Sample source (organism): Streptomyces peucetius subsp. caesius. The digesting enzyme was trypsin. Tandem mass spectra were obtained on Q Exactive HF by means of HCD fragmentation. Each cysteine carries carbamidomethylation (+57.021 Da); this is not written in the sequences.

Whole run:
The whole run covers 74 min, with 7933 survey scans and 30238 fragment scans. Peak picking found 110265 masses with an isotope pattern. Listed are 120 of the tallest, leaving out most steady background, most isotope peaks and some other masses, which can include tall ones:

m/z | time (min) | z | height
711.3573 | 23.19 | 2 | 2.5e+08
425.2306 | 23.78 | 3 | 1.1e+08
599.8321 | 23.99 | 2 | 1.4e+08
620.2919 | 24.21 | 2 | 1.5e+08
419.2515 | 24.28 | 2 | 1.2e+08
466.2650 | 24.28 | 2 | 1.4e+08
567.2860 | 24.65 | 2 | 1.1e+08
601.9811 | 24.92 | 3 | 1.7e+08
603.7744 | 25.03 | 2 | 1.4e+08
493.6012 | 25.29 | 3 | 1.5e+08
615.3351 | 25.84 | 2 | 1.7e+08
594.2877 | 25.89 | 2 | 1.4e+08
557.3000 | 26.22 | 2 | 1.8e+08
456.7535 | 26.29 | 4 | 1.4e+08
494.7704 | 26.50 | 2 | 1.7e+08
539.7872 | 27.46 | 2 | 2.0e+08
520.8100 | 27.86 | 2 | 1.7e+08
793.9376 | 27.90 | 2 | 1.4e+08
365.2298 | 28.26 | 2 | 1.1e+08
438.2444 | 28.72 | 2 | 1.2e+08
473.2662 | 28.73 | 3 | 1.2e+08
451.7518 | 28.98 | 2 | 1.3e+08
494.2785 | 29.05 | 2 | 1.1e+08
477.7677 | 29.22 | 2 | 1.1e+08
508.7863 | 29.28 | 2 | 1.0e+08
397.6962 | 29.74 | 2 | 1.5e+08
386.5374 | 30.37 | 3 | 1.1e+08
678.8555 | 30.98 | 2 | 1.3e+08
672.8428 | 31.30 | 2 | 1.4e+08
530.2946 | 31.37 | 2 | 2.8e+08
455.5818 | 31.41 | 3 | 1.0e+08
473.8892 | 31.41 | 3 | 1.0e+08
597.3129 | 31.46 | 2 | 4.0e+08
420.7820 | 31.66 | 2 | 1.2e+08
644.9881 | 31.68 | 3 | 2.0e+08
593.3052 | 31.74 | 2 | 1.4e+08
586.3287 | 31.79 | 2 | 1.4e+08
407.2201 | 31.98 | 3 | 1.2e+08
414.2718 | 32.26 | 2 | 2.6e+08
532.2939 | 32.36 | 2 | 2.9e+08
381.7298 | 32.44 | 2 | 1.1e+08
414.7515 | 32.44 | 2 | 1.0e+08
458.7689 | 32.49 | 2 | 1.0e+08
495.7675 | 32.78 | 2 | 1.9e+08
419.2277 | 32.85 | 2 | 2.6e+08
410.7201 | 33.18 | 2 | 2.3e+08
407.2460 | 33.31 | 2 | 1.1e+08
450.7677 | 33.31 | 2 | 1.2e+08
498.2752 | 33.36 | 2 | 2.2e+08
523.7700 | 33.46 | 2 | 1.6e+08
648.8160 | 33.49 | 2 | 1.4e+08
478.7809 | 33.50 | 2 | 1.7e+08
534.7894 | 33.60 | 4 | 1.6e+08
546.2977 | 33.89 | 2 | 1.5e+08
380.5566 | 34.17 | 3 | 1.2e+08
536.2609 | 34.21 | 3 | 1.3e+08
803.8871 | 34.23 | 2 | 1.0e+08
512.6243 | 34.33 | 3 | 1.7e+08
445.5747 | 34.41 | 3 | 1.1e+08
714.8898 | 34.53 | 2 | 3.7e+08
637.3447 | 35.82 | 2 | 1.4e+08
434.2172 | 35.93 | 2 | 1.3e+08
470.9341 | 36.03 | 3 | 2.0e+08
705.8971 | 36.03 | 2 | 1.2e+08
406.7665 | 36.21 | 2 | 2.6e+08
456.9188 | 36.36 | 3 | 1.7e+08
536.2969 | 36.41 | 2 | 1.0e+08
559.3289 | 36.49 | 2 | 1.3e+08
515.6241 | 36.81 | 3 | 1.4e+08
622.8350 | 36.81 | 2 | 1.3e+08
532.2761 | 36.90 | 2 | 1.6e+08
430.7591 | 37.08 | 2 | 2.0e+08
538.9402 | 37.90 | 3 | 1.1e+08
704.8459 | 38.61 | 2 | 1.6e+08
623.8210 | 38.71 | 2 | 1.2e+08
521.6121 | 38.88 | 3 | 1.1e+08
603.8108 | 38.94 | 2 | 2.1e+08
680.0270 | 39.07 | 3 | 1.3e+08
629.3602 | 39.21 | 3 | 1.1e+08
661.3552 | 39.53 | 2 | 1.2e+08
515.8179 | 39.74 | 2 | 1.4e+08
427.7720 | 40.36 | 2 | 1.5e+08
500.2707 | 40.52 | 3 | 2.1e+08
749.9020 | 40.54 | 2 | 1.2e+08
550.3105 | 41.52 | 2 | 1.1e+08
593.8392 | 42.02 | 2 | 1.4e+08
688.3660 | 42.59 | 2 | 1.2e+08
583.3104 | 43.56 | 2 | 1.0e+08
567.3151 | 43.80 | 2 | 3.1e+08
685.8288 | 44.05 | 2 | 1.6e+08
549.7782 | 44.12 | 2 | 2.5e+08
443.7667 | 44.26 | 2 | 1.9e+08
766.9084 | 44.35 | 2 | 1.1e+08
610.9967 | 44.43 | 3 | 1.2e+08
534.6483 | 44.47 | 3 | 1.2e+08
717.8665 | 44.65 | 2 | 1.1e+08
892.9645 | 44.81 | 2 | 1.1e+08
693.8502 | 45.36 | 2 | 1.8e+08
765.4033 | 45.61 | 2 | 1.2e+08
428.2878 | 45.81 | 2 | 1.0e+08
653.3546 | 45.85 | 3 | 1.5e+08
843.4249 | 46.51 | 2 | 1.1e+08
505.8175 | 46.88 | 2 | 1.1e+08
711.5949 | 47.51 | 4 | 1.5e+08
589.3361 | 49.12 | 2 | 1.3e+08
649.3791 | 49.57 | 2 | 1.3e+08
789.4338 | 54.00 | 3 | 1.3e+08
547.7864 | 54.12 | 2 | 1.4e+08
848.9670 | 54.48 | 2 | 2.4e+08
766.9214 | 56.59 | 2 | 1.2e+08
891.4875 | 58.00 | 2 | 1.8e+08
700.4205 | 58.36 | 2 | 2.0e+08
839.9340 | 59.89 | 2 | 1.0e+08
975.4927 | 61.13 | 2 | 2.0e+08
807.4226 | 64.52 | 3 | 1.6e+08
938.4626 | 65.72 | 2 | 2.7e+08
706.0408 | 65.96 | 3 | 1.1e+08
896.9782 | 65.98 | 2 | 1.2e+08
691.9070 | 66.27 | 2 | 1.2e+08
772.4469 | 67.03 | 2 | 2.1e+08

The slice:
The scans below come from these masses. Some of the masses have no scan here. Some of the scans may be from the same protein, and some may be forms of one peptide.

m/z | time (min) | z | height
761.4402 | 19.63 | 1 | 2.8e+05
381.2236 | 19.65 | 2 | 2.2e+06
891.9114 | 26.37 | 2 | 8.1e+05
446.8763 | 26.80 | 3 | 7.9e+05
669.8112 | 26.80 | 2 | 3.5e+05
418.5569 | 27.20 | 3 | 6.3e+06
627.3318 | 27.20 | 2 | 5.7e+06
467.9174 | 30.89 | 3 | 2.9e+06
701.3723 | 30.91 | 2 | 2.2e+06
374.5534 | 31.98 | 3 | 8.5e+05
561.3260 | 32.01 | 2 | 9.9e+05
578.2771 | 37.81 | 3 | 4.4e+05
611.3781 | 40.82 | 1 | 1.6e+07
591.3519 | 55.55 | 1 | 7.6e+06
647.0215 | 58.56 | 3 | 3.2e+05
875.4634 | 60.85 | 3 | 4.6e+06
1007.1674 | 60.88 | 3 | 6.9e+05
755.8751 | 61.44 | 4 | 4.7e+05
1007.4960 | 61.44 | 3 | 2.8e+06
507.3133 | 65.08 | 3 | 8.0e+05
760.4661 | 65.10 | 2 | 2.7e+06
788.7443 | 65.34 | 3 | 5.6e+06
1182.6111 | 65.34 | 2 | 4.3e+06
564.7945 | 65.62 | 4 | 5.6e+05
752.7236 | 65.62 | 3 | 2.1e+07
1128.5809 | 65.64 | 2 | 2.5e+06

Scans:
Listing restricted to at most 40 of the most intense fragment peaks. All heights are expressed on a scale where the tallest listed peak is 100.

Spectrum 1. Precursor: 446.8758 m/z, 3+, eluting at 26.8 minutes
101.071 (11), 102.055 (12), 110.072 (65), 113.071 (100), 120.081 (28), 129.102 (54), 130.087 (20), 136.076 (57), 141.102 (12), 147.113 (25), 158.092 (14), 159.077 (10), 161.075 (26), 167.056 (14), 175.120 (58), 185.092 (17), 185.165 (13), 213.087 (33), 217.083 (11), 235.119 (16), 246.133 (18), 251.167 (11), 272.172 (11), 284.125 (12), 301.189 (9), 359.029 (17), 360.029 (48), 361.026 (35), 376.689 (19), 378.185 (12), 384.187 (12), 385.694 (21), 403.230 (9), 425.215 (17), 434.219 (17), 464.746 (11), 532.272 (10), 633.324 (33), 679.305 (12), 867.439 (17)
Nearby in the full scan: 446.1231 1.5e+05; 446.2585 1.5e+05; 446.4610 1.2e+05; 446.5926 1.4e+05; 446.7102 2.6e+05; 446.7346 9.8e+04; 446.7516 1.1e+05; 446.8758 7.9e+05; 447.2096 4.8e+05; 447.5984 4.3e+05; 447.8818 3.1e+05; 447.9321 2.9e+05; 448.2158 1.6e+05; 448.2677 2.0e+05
Rank 1: GMPDAPHTEIDR (near certain, 99%)
Interpreted peaks: y1 (175.12), y3 (403.23), y4 (532.27), y5 (633.32), y6^2 (385.69), y7 (867.44), y7^2 (434.22), y10^3 (384.19), y1-NH3 (158.09), y6-H2O^2 (376.69), y7-H2O^2 (425.22), a2 (161.08), int. PDA (284.13), imm. E (102.06), imm. H (110.07)

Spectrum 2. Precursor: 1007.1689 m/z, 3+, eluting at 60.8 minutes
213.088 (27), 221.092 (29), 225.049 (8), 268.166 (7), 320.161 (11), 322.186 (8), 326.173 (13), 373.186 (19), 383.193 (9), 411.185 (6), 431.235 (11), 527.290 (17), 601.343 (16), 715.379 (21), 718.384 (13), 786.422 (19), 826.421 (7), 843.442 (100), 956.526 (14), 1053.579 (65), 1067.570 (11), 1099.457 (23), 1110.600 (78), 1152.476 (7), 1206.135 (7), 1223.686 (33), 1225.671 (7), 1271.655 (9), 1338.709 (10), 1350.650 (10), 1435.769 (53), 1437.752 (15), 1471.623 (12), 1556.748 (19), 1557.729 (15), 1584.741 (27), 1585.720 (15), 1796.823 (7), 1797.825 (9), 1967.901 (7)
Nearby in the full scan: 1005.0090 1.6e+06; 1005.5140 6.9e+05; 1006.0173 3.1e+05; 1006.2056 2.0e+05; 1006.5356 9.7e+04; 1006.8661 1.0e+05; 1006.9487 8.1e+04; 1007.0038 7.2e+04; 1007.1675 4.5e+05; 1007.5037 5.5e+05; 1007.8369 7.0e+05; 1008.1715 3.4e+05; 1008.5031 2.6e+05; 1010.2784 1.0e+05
Rank 1: GYVCENYGRPFQLPDLGPIGANGLANAR (near certain, 99%)
Interpreted peaks: y4 (431.24), y6 (601.34), y7 (715.38), y8 (786.42), y9 (843.44), y10 (956.53), y11 (1053.58), y11^2 (527.29), y12 (1110.60), y13 (1223.69), y14 (1338.71), y15 (1435.77), y15^2 (718.38), y21^2 (1067.57), y23^2 (1206.14), y25^2 (1350.65), b2 (221.09), b3 (320.16), b9 (1099.46), b12 (1471.62), b13 (1584.74), b15 (1796.82), y9-NH3 (826.42), int. PD (213.09), int. LGP (268.17), int. LPD (326.17), int. PFQ (373.19), int. PDLG (383.19), b15 13C (1797.83)

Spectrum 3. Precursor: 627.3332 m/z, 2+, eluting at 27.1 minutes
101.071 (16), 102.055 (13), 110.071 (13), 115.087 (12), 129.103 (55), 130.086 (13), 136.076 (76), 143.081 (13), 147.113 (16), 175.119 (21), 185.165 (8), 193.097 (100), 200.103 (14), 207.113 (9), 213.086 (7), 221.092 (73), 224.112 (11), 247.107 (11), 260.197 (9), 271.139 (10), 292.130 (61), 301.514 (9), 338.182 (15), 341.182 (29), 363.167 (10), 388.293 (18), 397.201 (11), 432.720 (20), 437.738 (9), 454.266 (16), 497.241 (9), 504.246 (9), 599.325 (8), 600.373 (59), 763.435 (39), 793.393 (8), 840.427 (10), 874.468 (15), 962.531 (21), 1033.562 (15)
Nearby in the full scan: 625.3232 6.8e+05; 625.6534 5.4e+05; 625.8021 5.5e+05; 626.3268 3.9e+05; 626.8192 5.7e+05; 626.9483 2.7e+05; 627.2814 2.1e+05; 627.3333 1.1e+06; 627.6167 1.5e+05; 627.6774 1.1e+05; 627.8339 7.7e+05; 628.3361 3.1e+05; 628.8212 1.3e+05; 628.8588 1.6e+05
Rank 1: GYAAQYPDKLK (near certain, 99%)
Interpreted peaks: y1 (147.11), y2 (260.20), y3 (388.29), y5 (600.37), y6 (763.44), y8 (962.53), y9 (1033.56), b2 (221.09), b3 (292.13), b4 (363.17), y1-H2O (129.10), y1-NH3 (130.09), y7-NH3 (874.47), y7-NH3^2 (437.74), a2 (193.10), int. AA-CO (115.09), int. AA (143.08), int. AQ (200.10), int. PD (213.09), int. AAQ (271.14), int. PDK (341.18), int. PDKL (454.27), int. YPDK (504.25), imm. Q (101.07), imm. Y (136.08)

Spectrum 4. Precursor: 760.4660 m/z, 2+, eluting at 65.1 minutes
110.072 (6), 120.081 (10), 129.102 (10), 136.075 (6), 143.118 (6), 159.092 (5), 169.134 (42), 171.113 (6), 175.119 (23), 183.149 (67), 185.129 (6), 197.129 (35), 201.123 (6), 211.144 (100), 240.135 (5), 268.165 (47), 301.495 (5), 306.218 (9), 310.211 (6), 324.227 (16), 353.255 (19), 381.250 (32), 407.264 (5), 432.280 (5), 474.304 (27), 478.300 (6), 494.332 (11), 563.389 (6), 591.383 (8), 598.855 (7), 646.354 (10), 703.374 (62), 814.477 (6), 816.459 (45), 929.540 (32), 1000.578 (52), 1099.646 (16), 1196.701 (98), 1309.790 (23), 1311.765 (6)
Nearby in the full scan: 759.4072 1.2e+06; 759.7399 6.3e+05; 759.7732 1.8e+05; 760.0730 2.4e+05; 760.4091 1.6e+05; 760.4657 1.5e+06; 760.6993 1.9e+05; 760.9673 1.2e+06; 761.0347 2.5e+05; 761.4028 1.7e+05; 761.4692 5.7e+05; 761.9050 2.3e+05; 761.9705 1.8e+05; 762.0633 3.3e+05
Rank 1: LPLPVALIGGDTVVR (near certain, 99%)
Interpreted peaks: y1 (175.12), y4 (474.30), y6 (646.35), y7 (703.37), y8 (816.46), y9 (929.54), y10 (1000.58), y11 (1099.65), y12 (1196.70), y12^2 (598.86), y13 (1309.79), b2 (211.14), b3 (324.23), b6 (591.38), b3-H2O (306.22), a2 (183.15), a6 (563.39), int. VA-CO (143.12), int. PV-CO (169.13), int. VA (171.11), int. AL (185.13), int. PV (197.13), int. TV (201.12), int. PVA (268.17), int. LPV (310.21), int. LPVA (381.25), int. PLPV (407.26), int. PLPVA (478.30), int. PVALI (494.33)

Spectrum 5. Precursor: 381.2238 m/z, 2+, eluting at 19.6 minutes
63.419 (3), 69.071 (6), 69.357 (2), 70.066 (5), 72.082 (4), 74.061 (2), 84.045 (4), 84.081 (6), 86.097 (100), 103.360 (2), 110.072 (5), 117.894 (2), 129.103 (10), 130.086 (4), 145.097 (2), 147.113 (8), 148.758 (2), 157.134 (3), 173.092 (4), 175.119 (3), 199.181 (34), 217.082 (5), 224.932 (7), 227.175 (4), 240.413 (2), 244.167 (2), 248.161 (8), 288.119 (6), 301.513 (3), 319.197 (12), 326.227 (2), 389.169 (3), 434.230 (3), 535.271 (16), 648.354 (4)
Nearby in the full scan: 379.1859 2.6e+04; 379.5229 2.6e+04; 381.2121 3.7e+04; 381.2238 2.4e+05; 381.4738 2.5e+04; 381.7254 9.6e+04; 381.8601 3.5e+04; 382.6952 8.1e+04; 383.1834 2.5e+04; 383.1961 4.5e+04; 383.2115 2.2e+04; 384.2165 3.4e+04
Rank 1: IITDATK (near certain, 99%)
Interpreted peaks: y1 (147.11), y2 (248.16), y3 (319.20), y4 (434.23), y5 (535.27), y6 (648.35), b2 (227.18), y1-H2O (129.10), y1-NH3 (130.09), a2 (199.18), int. AT-CO (145.10), int. AT (173.09), int. TD (217.08), int. TDA (288.12), int. TDAT (389.17), imm. T (74.06), imm. K-NH3 (84.08), imm. L/I (86.10)

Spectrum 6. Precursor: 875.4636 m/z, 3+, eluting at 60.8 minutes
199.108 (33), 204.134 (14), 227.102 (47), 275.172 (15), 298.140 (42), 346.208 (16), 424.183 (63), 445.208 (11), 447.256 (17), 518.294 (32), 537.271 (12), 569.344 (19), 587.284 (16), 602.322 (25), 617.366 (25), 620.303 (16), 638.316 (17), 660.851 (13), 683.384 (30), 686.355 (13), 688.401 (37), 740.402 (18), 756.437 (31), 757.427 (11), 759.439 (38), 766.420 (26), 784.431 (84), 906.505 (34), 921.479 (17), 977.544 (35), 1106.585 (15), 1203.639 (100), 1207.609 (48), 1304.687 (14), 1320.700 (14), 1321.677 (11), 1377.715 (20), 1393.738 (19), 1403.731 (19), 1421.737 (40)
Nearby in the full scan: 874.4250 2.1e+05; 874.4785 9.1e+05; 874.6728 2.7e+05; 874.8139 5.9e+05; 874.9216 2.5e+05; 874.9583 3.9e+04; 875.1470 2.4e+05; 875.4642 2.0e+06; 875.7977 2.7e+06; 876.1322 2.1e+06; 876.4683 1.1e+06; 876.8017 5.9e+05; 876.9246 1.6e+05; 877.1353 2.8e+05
Rank 1: ARDLINTPPNDLTPEAFAAVATAAGK (near certain, 99%)
Interpreted peaks: y2 (204.13), y3 (275.17), y4 (346.21), y5 (447.26), y6 (518.29), y7 (617.37), y8 (688.40), y9 (759.44), y10 (906.51), y11 (977.54), y12 (1106.59), y13 (1203.64), y13^2 (602.32), y14 (1304.69), b5 (569.34), b6 (683.38), b7 (784.43), b11 (1207.61), b12 (1320.70), b12^2 (660.85), b13 (1421.74), b7-H2O (766.42), b13-H2O (1403.73), a7 (756.44), a13 (1393.74), int. TP (199.11), int. PE (227.10), int. PEA (298.14), int. PPND (424.18), int. PEAF (445.21), int. PPNDL (537.27), int. PEAFAA (587.28), int. PPNDLT (638.32)

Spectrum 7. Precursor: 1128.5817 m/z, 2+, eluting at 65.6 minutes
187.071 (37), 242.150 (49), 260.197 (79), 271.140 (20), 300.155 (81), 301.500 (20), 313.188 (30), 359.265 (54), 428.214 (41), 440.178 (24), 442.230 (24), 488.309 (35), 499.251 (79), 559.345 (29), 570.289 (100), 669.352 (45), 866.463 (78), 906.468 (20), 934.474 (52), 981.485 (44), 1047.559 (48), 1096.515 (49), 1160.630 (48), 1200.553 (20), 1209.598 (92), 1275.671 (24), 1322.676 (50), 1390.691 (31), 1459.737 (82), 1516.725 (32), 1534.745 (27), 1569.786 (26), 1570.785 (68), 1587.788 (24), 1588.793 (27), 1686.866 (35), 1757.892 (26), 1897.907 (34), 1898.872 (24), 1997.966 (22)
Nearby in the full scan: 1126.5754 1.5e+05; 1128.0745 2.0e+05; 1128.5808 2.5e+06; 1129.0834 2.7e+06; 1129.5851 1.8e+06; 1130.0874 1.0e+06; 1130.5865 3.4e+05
Rank 1: DALQAAVQHIIDDGSYAEVLK (near certain, 99%)
Interpreted peaks: y2 (260.20), y3 (359.27), y4 (488.31), y5 (559.35), y8 (866.46), y9 (981.49), y10 (1096.52), y11 (1209.60), y12 (1322.68), y13 (1459.74), y14 (1587.79), y15 (1686.87), y16 (1757.89), b2 (187.07), b3 (300.16), b4 (428.21), b5 (499.25), b6 (570.29), b7 (669.35), b9 (934.47), b10 (1047.56), b11 (1160.63), b12 (1275.67), b13 (1390.69), b15 (1534.75), b18 (1897.91), y14-H2O (1569.79), y14-NH3 (1570.79), y17-NH3^2 (906.47), b15-H2O (1516.73), int. LQ (242.15), int. QAA (271.14), int. ALQ (313.19), y14 13C (1588.79)

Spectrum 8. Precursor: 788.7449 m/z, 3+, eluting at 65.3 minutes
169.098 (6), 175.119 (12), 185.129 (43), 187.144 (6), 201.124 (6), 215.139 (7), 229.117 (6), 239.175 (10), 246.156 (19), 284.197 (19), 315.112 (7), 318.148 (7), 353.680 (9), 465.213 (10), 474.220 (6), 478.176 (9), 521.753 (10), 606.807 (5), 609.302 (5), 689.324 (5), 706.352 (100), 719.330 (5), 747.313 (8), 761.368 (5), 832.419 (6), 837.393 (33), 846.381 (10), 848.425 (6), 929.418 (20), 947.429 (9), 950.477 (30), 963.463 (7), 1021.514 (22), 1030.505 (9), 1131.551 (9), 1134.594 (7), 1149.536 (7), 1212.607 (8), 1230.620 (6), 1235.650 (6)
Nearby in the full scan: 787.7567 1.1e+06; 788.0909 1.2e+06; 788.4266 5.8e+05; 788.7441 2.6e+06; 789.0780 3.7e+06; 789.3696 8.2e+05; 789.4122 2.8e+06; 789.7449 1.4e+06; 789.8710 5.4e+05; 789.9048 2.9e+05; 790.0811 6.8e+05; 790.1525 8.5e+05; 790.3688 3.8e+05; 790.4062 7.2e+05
Rank 1: IAVPGCYPTAVTLALMPAYEAR (near certain, 99%)
Interpreted peaks: y1 (175.12), y2 (246.16), y5 (609.30), y6 (706.35), y6^2 (353.68), y7 (837.39), y8 (950.48), y9 (1021.51), y10 (1134.59), y11 (1235.65), b2 (185.13), b3 (284.20), b7 (761.37), b10 (1030.51), b12 (1230.62), y6-NH3 (689.32), b12-H2O (1212.61), int. PA (169.10), int. TL-CO (187.14), int. VT (201.12), int. TL (215.14), int. PGC (315.11), int. PGCY (478.18)

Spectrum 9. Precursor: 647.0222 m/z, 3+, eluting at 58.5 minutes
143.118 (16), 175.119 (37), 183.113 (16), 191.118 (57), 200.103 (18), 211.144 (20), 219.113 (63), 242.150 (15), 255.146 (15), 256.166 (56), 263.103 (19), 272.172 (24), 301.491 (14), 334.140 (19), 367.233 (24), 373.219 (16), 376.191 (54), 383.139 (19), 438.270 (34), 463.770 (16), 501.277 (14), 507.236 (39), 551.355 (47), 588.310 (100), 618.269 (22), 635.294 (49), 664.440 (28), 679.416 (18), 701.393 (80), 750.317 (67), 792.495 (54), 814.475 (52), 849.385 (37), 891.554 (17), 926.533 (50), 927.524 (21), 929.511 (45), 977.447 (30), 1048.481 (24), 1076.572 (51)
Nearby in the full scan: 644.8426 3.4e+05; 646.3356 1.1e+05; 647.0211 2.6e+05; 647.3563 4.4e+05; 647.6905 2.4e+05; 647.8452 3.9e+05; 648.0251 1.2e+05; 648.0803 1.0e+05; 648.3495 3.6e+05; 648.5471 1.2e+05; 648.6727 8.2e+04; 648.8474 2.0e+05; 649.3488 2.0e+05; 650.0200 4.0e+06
Rank 1: LPGVLAIQVAQVDQMSGGR (near certain, 99%)
Interpreted peaks: y1 (175.12), y4 (376.19), y5 (507.24), y6 (635.29), y7 (750.32), y8 (849.39), y9 (977.45), y10 (1048.48), b2 (211.14), b4 (367.23), b6 (551.36), b7 (664.44), b8 (792.50), b9 (891.55), y6-NH3 (618.27), int. PGVLA (438.27)

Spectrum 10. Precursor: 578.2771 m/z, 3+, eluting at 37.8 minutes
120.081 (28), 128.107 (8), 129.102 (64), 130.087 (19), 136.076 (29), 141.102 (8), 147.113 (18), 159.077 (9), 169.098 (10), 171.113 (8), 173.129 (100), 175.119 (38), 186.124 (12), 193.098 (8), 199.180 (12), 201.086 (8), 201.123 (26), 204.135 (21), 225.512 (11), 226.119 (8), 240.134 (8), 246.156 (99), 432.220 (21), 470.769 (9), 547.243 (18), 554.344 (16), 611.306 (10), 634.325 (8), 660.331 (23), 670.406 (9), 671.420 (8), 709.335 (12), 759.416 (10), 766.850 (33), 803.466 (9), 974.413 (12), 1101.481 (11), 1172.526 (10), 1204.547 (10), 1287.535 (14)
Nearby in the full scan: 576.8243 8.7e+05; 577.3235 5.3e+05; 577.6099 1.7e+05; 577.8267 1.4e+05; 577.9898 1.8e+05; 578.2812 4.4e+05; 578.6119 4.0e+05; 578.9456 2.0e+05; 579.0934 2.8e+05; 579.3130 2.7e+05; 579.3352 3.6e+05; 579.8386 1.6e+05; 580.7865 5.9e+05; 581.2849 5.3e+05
Rank 1: SLDGRPMCGVLDADAR (near certain, 99%)
Interpreted peaks: y1 (175.12), y2 (246.16), y4 (432.22), y5 (547.24), y6 (660.33), y11 (1204.55), y13^2 (709.34), y14^2 (766.85), b2 (201.12), b9 (974.41), a2 (173.13)

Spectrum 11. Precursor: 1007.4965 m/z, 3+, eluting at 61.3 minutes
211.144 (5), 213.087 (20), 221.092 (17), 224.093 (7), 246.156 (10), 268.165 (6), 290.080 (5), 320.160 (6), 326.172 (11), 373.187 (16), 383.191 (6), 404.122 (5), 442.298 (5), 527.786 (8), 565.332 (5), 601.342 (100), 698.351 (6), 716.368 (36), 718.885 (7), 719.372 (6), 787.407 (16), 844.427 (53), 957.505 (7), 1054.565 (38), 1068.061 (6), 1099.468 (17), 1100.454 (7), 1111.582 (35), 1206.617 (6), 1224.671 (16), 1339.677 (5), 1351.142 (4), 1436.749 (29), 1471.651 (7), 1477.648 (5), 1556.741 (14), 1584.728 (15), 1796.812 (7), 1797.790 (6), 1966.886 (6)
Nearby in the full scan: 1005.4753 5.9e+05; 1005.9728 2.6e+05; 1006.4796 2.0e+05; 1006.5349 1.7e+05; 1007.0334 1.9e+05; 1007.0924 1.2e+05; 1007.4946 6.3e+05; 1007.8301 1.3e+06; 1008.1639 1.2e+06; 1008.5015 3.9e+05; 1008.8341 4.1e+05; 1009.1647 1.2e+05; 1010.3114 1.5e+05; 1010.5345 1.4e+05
Relative to scan 2, this peptide measures about 0.98 Da heavier. Shared peaks include scan 2's b2, b3, b9, b12, b13, b15 and y6. Shifted by that mass: that scan's y7 to 716.37, y8 to 787.41, y9 to 844.43, y10 to 957.51, y11 to 1054.57.
Rank 1: GYVCENYGRPFQLPDLGPIGAN(+0.98)GLANAR (near certain, 98%)
Interpreted peaks: y2 (246.16), y6 (601.34), y7 (716.37), y8 (787.41), y9 (844.43), y10 (957.51), y11 (1054.57), y11^2 (527.79), y12 (1111.58), y13 (1224.67), y14 (1339.68), y15 (1436.75), y15^2 (718.89), y21^2 (1068.06), y23^2 (1206.62), y25^2 (1351.14), b2 (221.09), b3 (320.16), b9 (1099.47), b12 (1471.65), b13 (1584.73), b15 (1796.81), b17 (1966.89), a13 (1556.74), int. LP (211.14), int. PD (213.09), int. LGP (268.17), int. CE (290.08), int. LPD (326.17), int. PFQ (373.19), int. PDLG (383.19), int. CEN (404.12), int. PFQLPD (698.35)

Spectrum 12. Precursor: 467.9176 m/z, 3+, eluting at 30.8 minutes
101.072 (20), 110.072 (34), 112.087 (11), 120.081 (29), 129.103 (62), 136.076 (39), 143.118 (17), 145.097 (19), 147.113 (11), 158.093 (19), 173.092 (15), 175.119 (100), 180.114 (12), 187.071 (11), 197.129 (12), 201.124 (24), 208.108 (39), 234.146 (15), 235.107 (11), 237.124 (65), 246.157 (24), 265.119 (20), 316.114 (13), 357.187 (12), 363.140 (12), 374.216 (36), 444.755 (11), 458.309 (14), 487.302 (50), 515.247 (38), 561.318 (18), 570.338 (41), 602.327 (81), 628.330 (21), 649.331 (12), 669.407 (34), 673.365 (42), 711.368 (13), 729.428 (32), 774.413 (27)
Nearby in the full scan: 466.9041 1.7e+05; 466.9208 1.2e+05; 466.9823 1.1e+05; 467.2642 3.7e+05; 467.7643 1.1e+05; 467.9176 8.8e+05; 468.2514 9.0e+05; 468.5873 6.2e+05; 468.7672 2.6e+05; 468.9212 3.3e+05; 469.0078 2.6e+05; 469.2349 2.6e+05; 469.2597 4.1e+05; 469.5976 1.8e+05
Rank 1: KADEALTADLQAR (near certain, 99%)
Interpreted peaks: y1 (175.12), y2 (246.16), y3 (374.22), y4 (487.30), y5 (602.33), y6 (673.37), y7 (774.41), b5 (515.25), b6 (628.33), y1-NH3 (158.09), y3-NH3 (357.19), b7-H2O (711.37), int. TA-CO (145.10), int. TA (173.09), int. AD (187.07), int. ADE (316.11), imm. Q (101.07), imm. R-NH3 (112.09)

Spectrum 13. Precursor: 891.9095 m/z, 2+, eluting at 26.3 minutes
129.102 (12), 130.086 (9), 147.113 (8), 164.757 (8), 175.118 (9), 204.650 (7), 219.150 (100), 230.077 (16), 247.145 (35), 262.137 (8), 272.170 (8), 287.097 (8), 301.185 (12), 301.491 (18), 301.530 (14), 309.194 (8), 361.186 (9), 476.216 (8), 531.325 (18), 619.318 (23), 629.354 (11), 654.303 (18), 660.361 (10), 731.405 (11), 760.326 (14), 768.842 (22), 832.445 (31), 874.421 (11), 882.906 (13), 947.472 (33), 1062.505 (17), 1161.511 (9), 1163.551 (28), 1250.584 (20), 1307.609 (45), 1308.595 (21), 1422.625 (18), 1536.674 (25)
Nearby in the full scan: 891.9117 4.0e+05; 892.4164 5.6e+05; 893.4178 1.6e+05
Rank 1: FVNDGSTDDTAERLDK (near certain, 99%)
Interpreted peaks: y1 (147.11), y2 (262.14), y4 (531.33), y5 (660.36), y6 (731.41), y7 (832.45), y8 (947.47), y9 (1062.51), y10 (1163.55), y11 (1250.58), y12 (1307.61), y12^2 (654.30), y13 (1422.63), y14 (1536.67), y14^2 (768.84), b2 (247.15), b3 (361.19), b4 (476.22), y1-H2O (129.10), y1-NH3 (130.09), y14-NH3^2 (760.33), a2 (219.15), precursor-H2O^2 (882.91), int. ND (230.08), int. NDG (287.10)

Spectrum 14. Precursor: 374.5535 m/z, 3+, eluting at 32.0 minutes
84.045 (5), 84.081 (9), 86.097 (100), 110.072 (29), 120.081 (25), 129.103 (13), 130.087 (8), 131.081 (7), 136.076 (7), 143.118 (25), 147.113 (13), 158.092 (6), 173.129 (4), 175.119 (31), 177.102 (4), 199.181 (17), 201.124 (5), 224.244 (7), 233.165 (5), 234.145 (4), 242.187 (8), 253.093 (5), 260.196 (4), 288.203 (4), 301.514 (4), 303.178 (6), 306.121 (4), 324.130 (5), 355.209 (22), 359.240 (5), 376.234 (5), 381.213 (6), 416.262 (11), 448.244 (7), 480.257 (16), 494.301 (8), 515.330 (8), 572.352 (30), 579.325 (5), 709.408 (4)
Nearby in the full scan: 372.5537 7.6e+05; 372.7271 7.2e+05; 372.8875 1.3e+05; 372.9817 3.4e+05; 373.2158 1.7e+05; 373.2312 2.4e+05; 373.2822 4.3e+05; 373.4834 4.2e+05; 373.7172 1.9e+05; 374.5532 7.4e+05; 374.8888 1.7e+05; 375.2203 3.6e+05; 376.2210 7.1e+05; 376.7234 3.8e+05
Rank 1: LLADHGVLGAR (near certain, 99%)
Interpreted peaks: y1 (175.12), y3 (303.18), y4 (416.26), y5 (515.33), y6 (572.35), y7 (709.41), y7^2 (355.21), y9^2 (448.24), y1-NH3 (158.09), a2 (199.18), int. DH (253.09), int. ADH (324.13), imm. L/I (86.10), imm. H (110.07)

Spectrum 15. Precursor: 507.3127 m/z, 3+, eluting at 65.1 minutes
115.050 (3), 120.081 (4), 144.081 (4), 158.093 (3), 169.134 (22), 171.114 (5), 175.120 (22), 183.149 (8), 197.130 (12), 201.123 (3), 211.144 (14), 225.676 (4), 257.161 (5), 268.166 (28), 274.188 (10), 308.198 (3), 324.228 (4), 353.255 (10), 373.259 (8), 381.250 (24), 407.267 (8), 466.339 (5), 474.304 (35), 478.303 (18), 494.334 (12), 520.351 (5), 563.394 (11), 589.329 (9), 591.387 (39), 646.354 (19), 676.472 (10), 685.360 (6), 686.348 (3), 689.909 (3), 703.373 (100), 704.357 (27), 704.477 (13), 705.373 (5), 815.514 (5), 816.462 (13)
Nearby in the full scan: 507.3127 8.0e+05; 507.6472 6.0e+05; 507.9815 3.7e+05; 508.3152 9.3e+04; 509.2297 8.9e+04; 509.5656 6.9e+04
Same neutral mass as scan 4, at another charge and at about the same time. The peaks in common include scan 4's b2, b3, b6, y1, y4, y6, y7 and y8.
Rank 1: LPLPVALIGGDTVVR (near certain, 99%)
Interpreted peaks: y1 (175.12), y2 (274.19), y3 (373.26), y4 (474.30), y5 (589.33), y6 (646.35), y7 (703.37), y8 (816.46), b2 (211.14), b3 (324.23), b5 (520.35), b6 (591.39), b7 (704.48), y1-NH3 (158.09), y2-NH3 (257.16), y7-H2O (685.36), y7-NH3 (686.35), a2 (183.15), a6 (563.39), a7 (676.47), int. GG (115.05), int. PV-CO (169.13), int. VA (171.11), int. PV (197.13), int. TV (201.12), int. PVA (268.17), int. PLP (308.20), int. LPVA (381.25), int. PLPV (407.27), int. PLPVA (478.30), int. PVALI (494.33)

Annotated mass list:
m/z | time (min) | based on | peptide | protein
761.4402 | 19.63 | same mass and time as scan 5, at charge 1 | IITDATK | -
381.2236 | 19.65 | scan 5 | IITDATK | -
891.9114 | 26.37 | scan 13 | FVNDGSTDDTAERLDK | -
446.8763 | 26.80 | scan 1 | GMPDAPHTEIDR | -
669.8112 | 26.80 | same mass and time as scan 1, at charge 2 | GMPDAPHTEIDR | -
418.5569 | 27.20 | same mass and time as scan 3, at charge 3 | GYAAQYPDKLK | -
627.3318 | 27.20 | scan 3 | GYAAQYPDKLK | -
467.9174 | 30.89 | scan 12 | KADEALTADLQAR | -
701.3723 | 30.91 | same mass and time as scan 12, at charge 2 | KADEALTADLQAR | -
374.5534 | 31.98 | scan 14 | LLADHGVLGAR | -
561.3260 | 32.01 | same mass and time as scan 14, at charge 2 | LLADHGVLGAR | -
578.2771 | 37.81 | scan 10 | SLDGRPMCGVLDADAR | -
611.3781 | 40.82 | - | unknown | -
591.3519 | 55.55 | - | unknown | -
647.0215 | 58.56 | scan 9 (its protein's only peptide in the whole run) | LPGVLAIQVAQVDQMSGGR | LLM class F420-dependent oxidoreductase (A0ABY6IGU6) (rests on one peptide)
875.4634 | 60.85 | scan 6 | ARDLINTPPNDLTPEAFAAVATAAGK | -
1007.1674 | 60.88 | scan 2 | GYVCENYGRPFQLPDLGPIGANGLANAR | -
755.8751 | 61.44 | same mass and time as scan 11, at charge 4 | GYVCENYGRPFQLPDLGPIGAN(+0.98)GLANAR | -
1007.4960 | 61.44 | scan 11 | GYVCENYGRPFQLPDLGPIGAN(+0.98)GLANAR | -
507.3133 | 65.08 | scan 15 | LPLPVALIGGDTVVR | -
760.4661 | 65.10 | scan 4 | LPLPVALIGGDTVVR | -
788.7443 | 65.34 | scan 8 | IAVPGCYPTAVTLALMPAYEAR | -
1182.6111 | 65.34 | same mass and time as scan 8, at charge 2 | IAVPGCYPTAVTLALMPAYEAR | -
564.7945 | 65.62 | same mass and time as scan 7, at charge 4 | DALQAAVQHIIDDGSYAEVLK | -
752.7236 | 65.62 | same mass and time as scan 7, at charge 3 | DALQAAVQHIIDDGSYAEVLK | -
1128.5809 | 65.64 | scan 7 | DALQAAVQHIIDDGSYAEVLK | -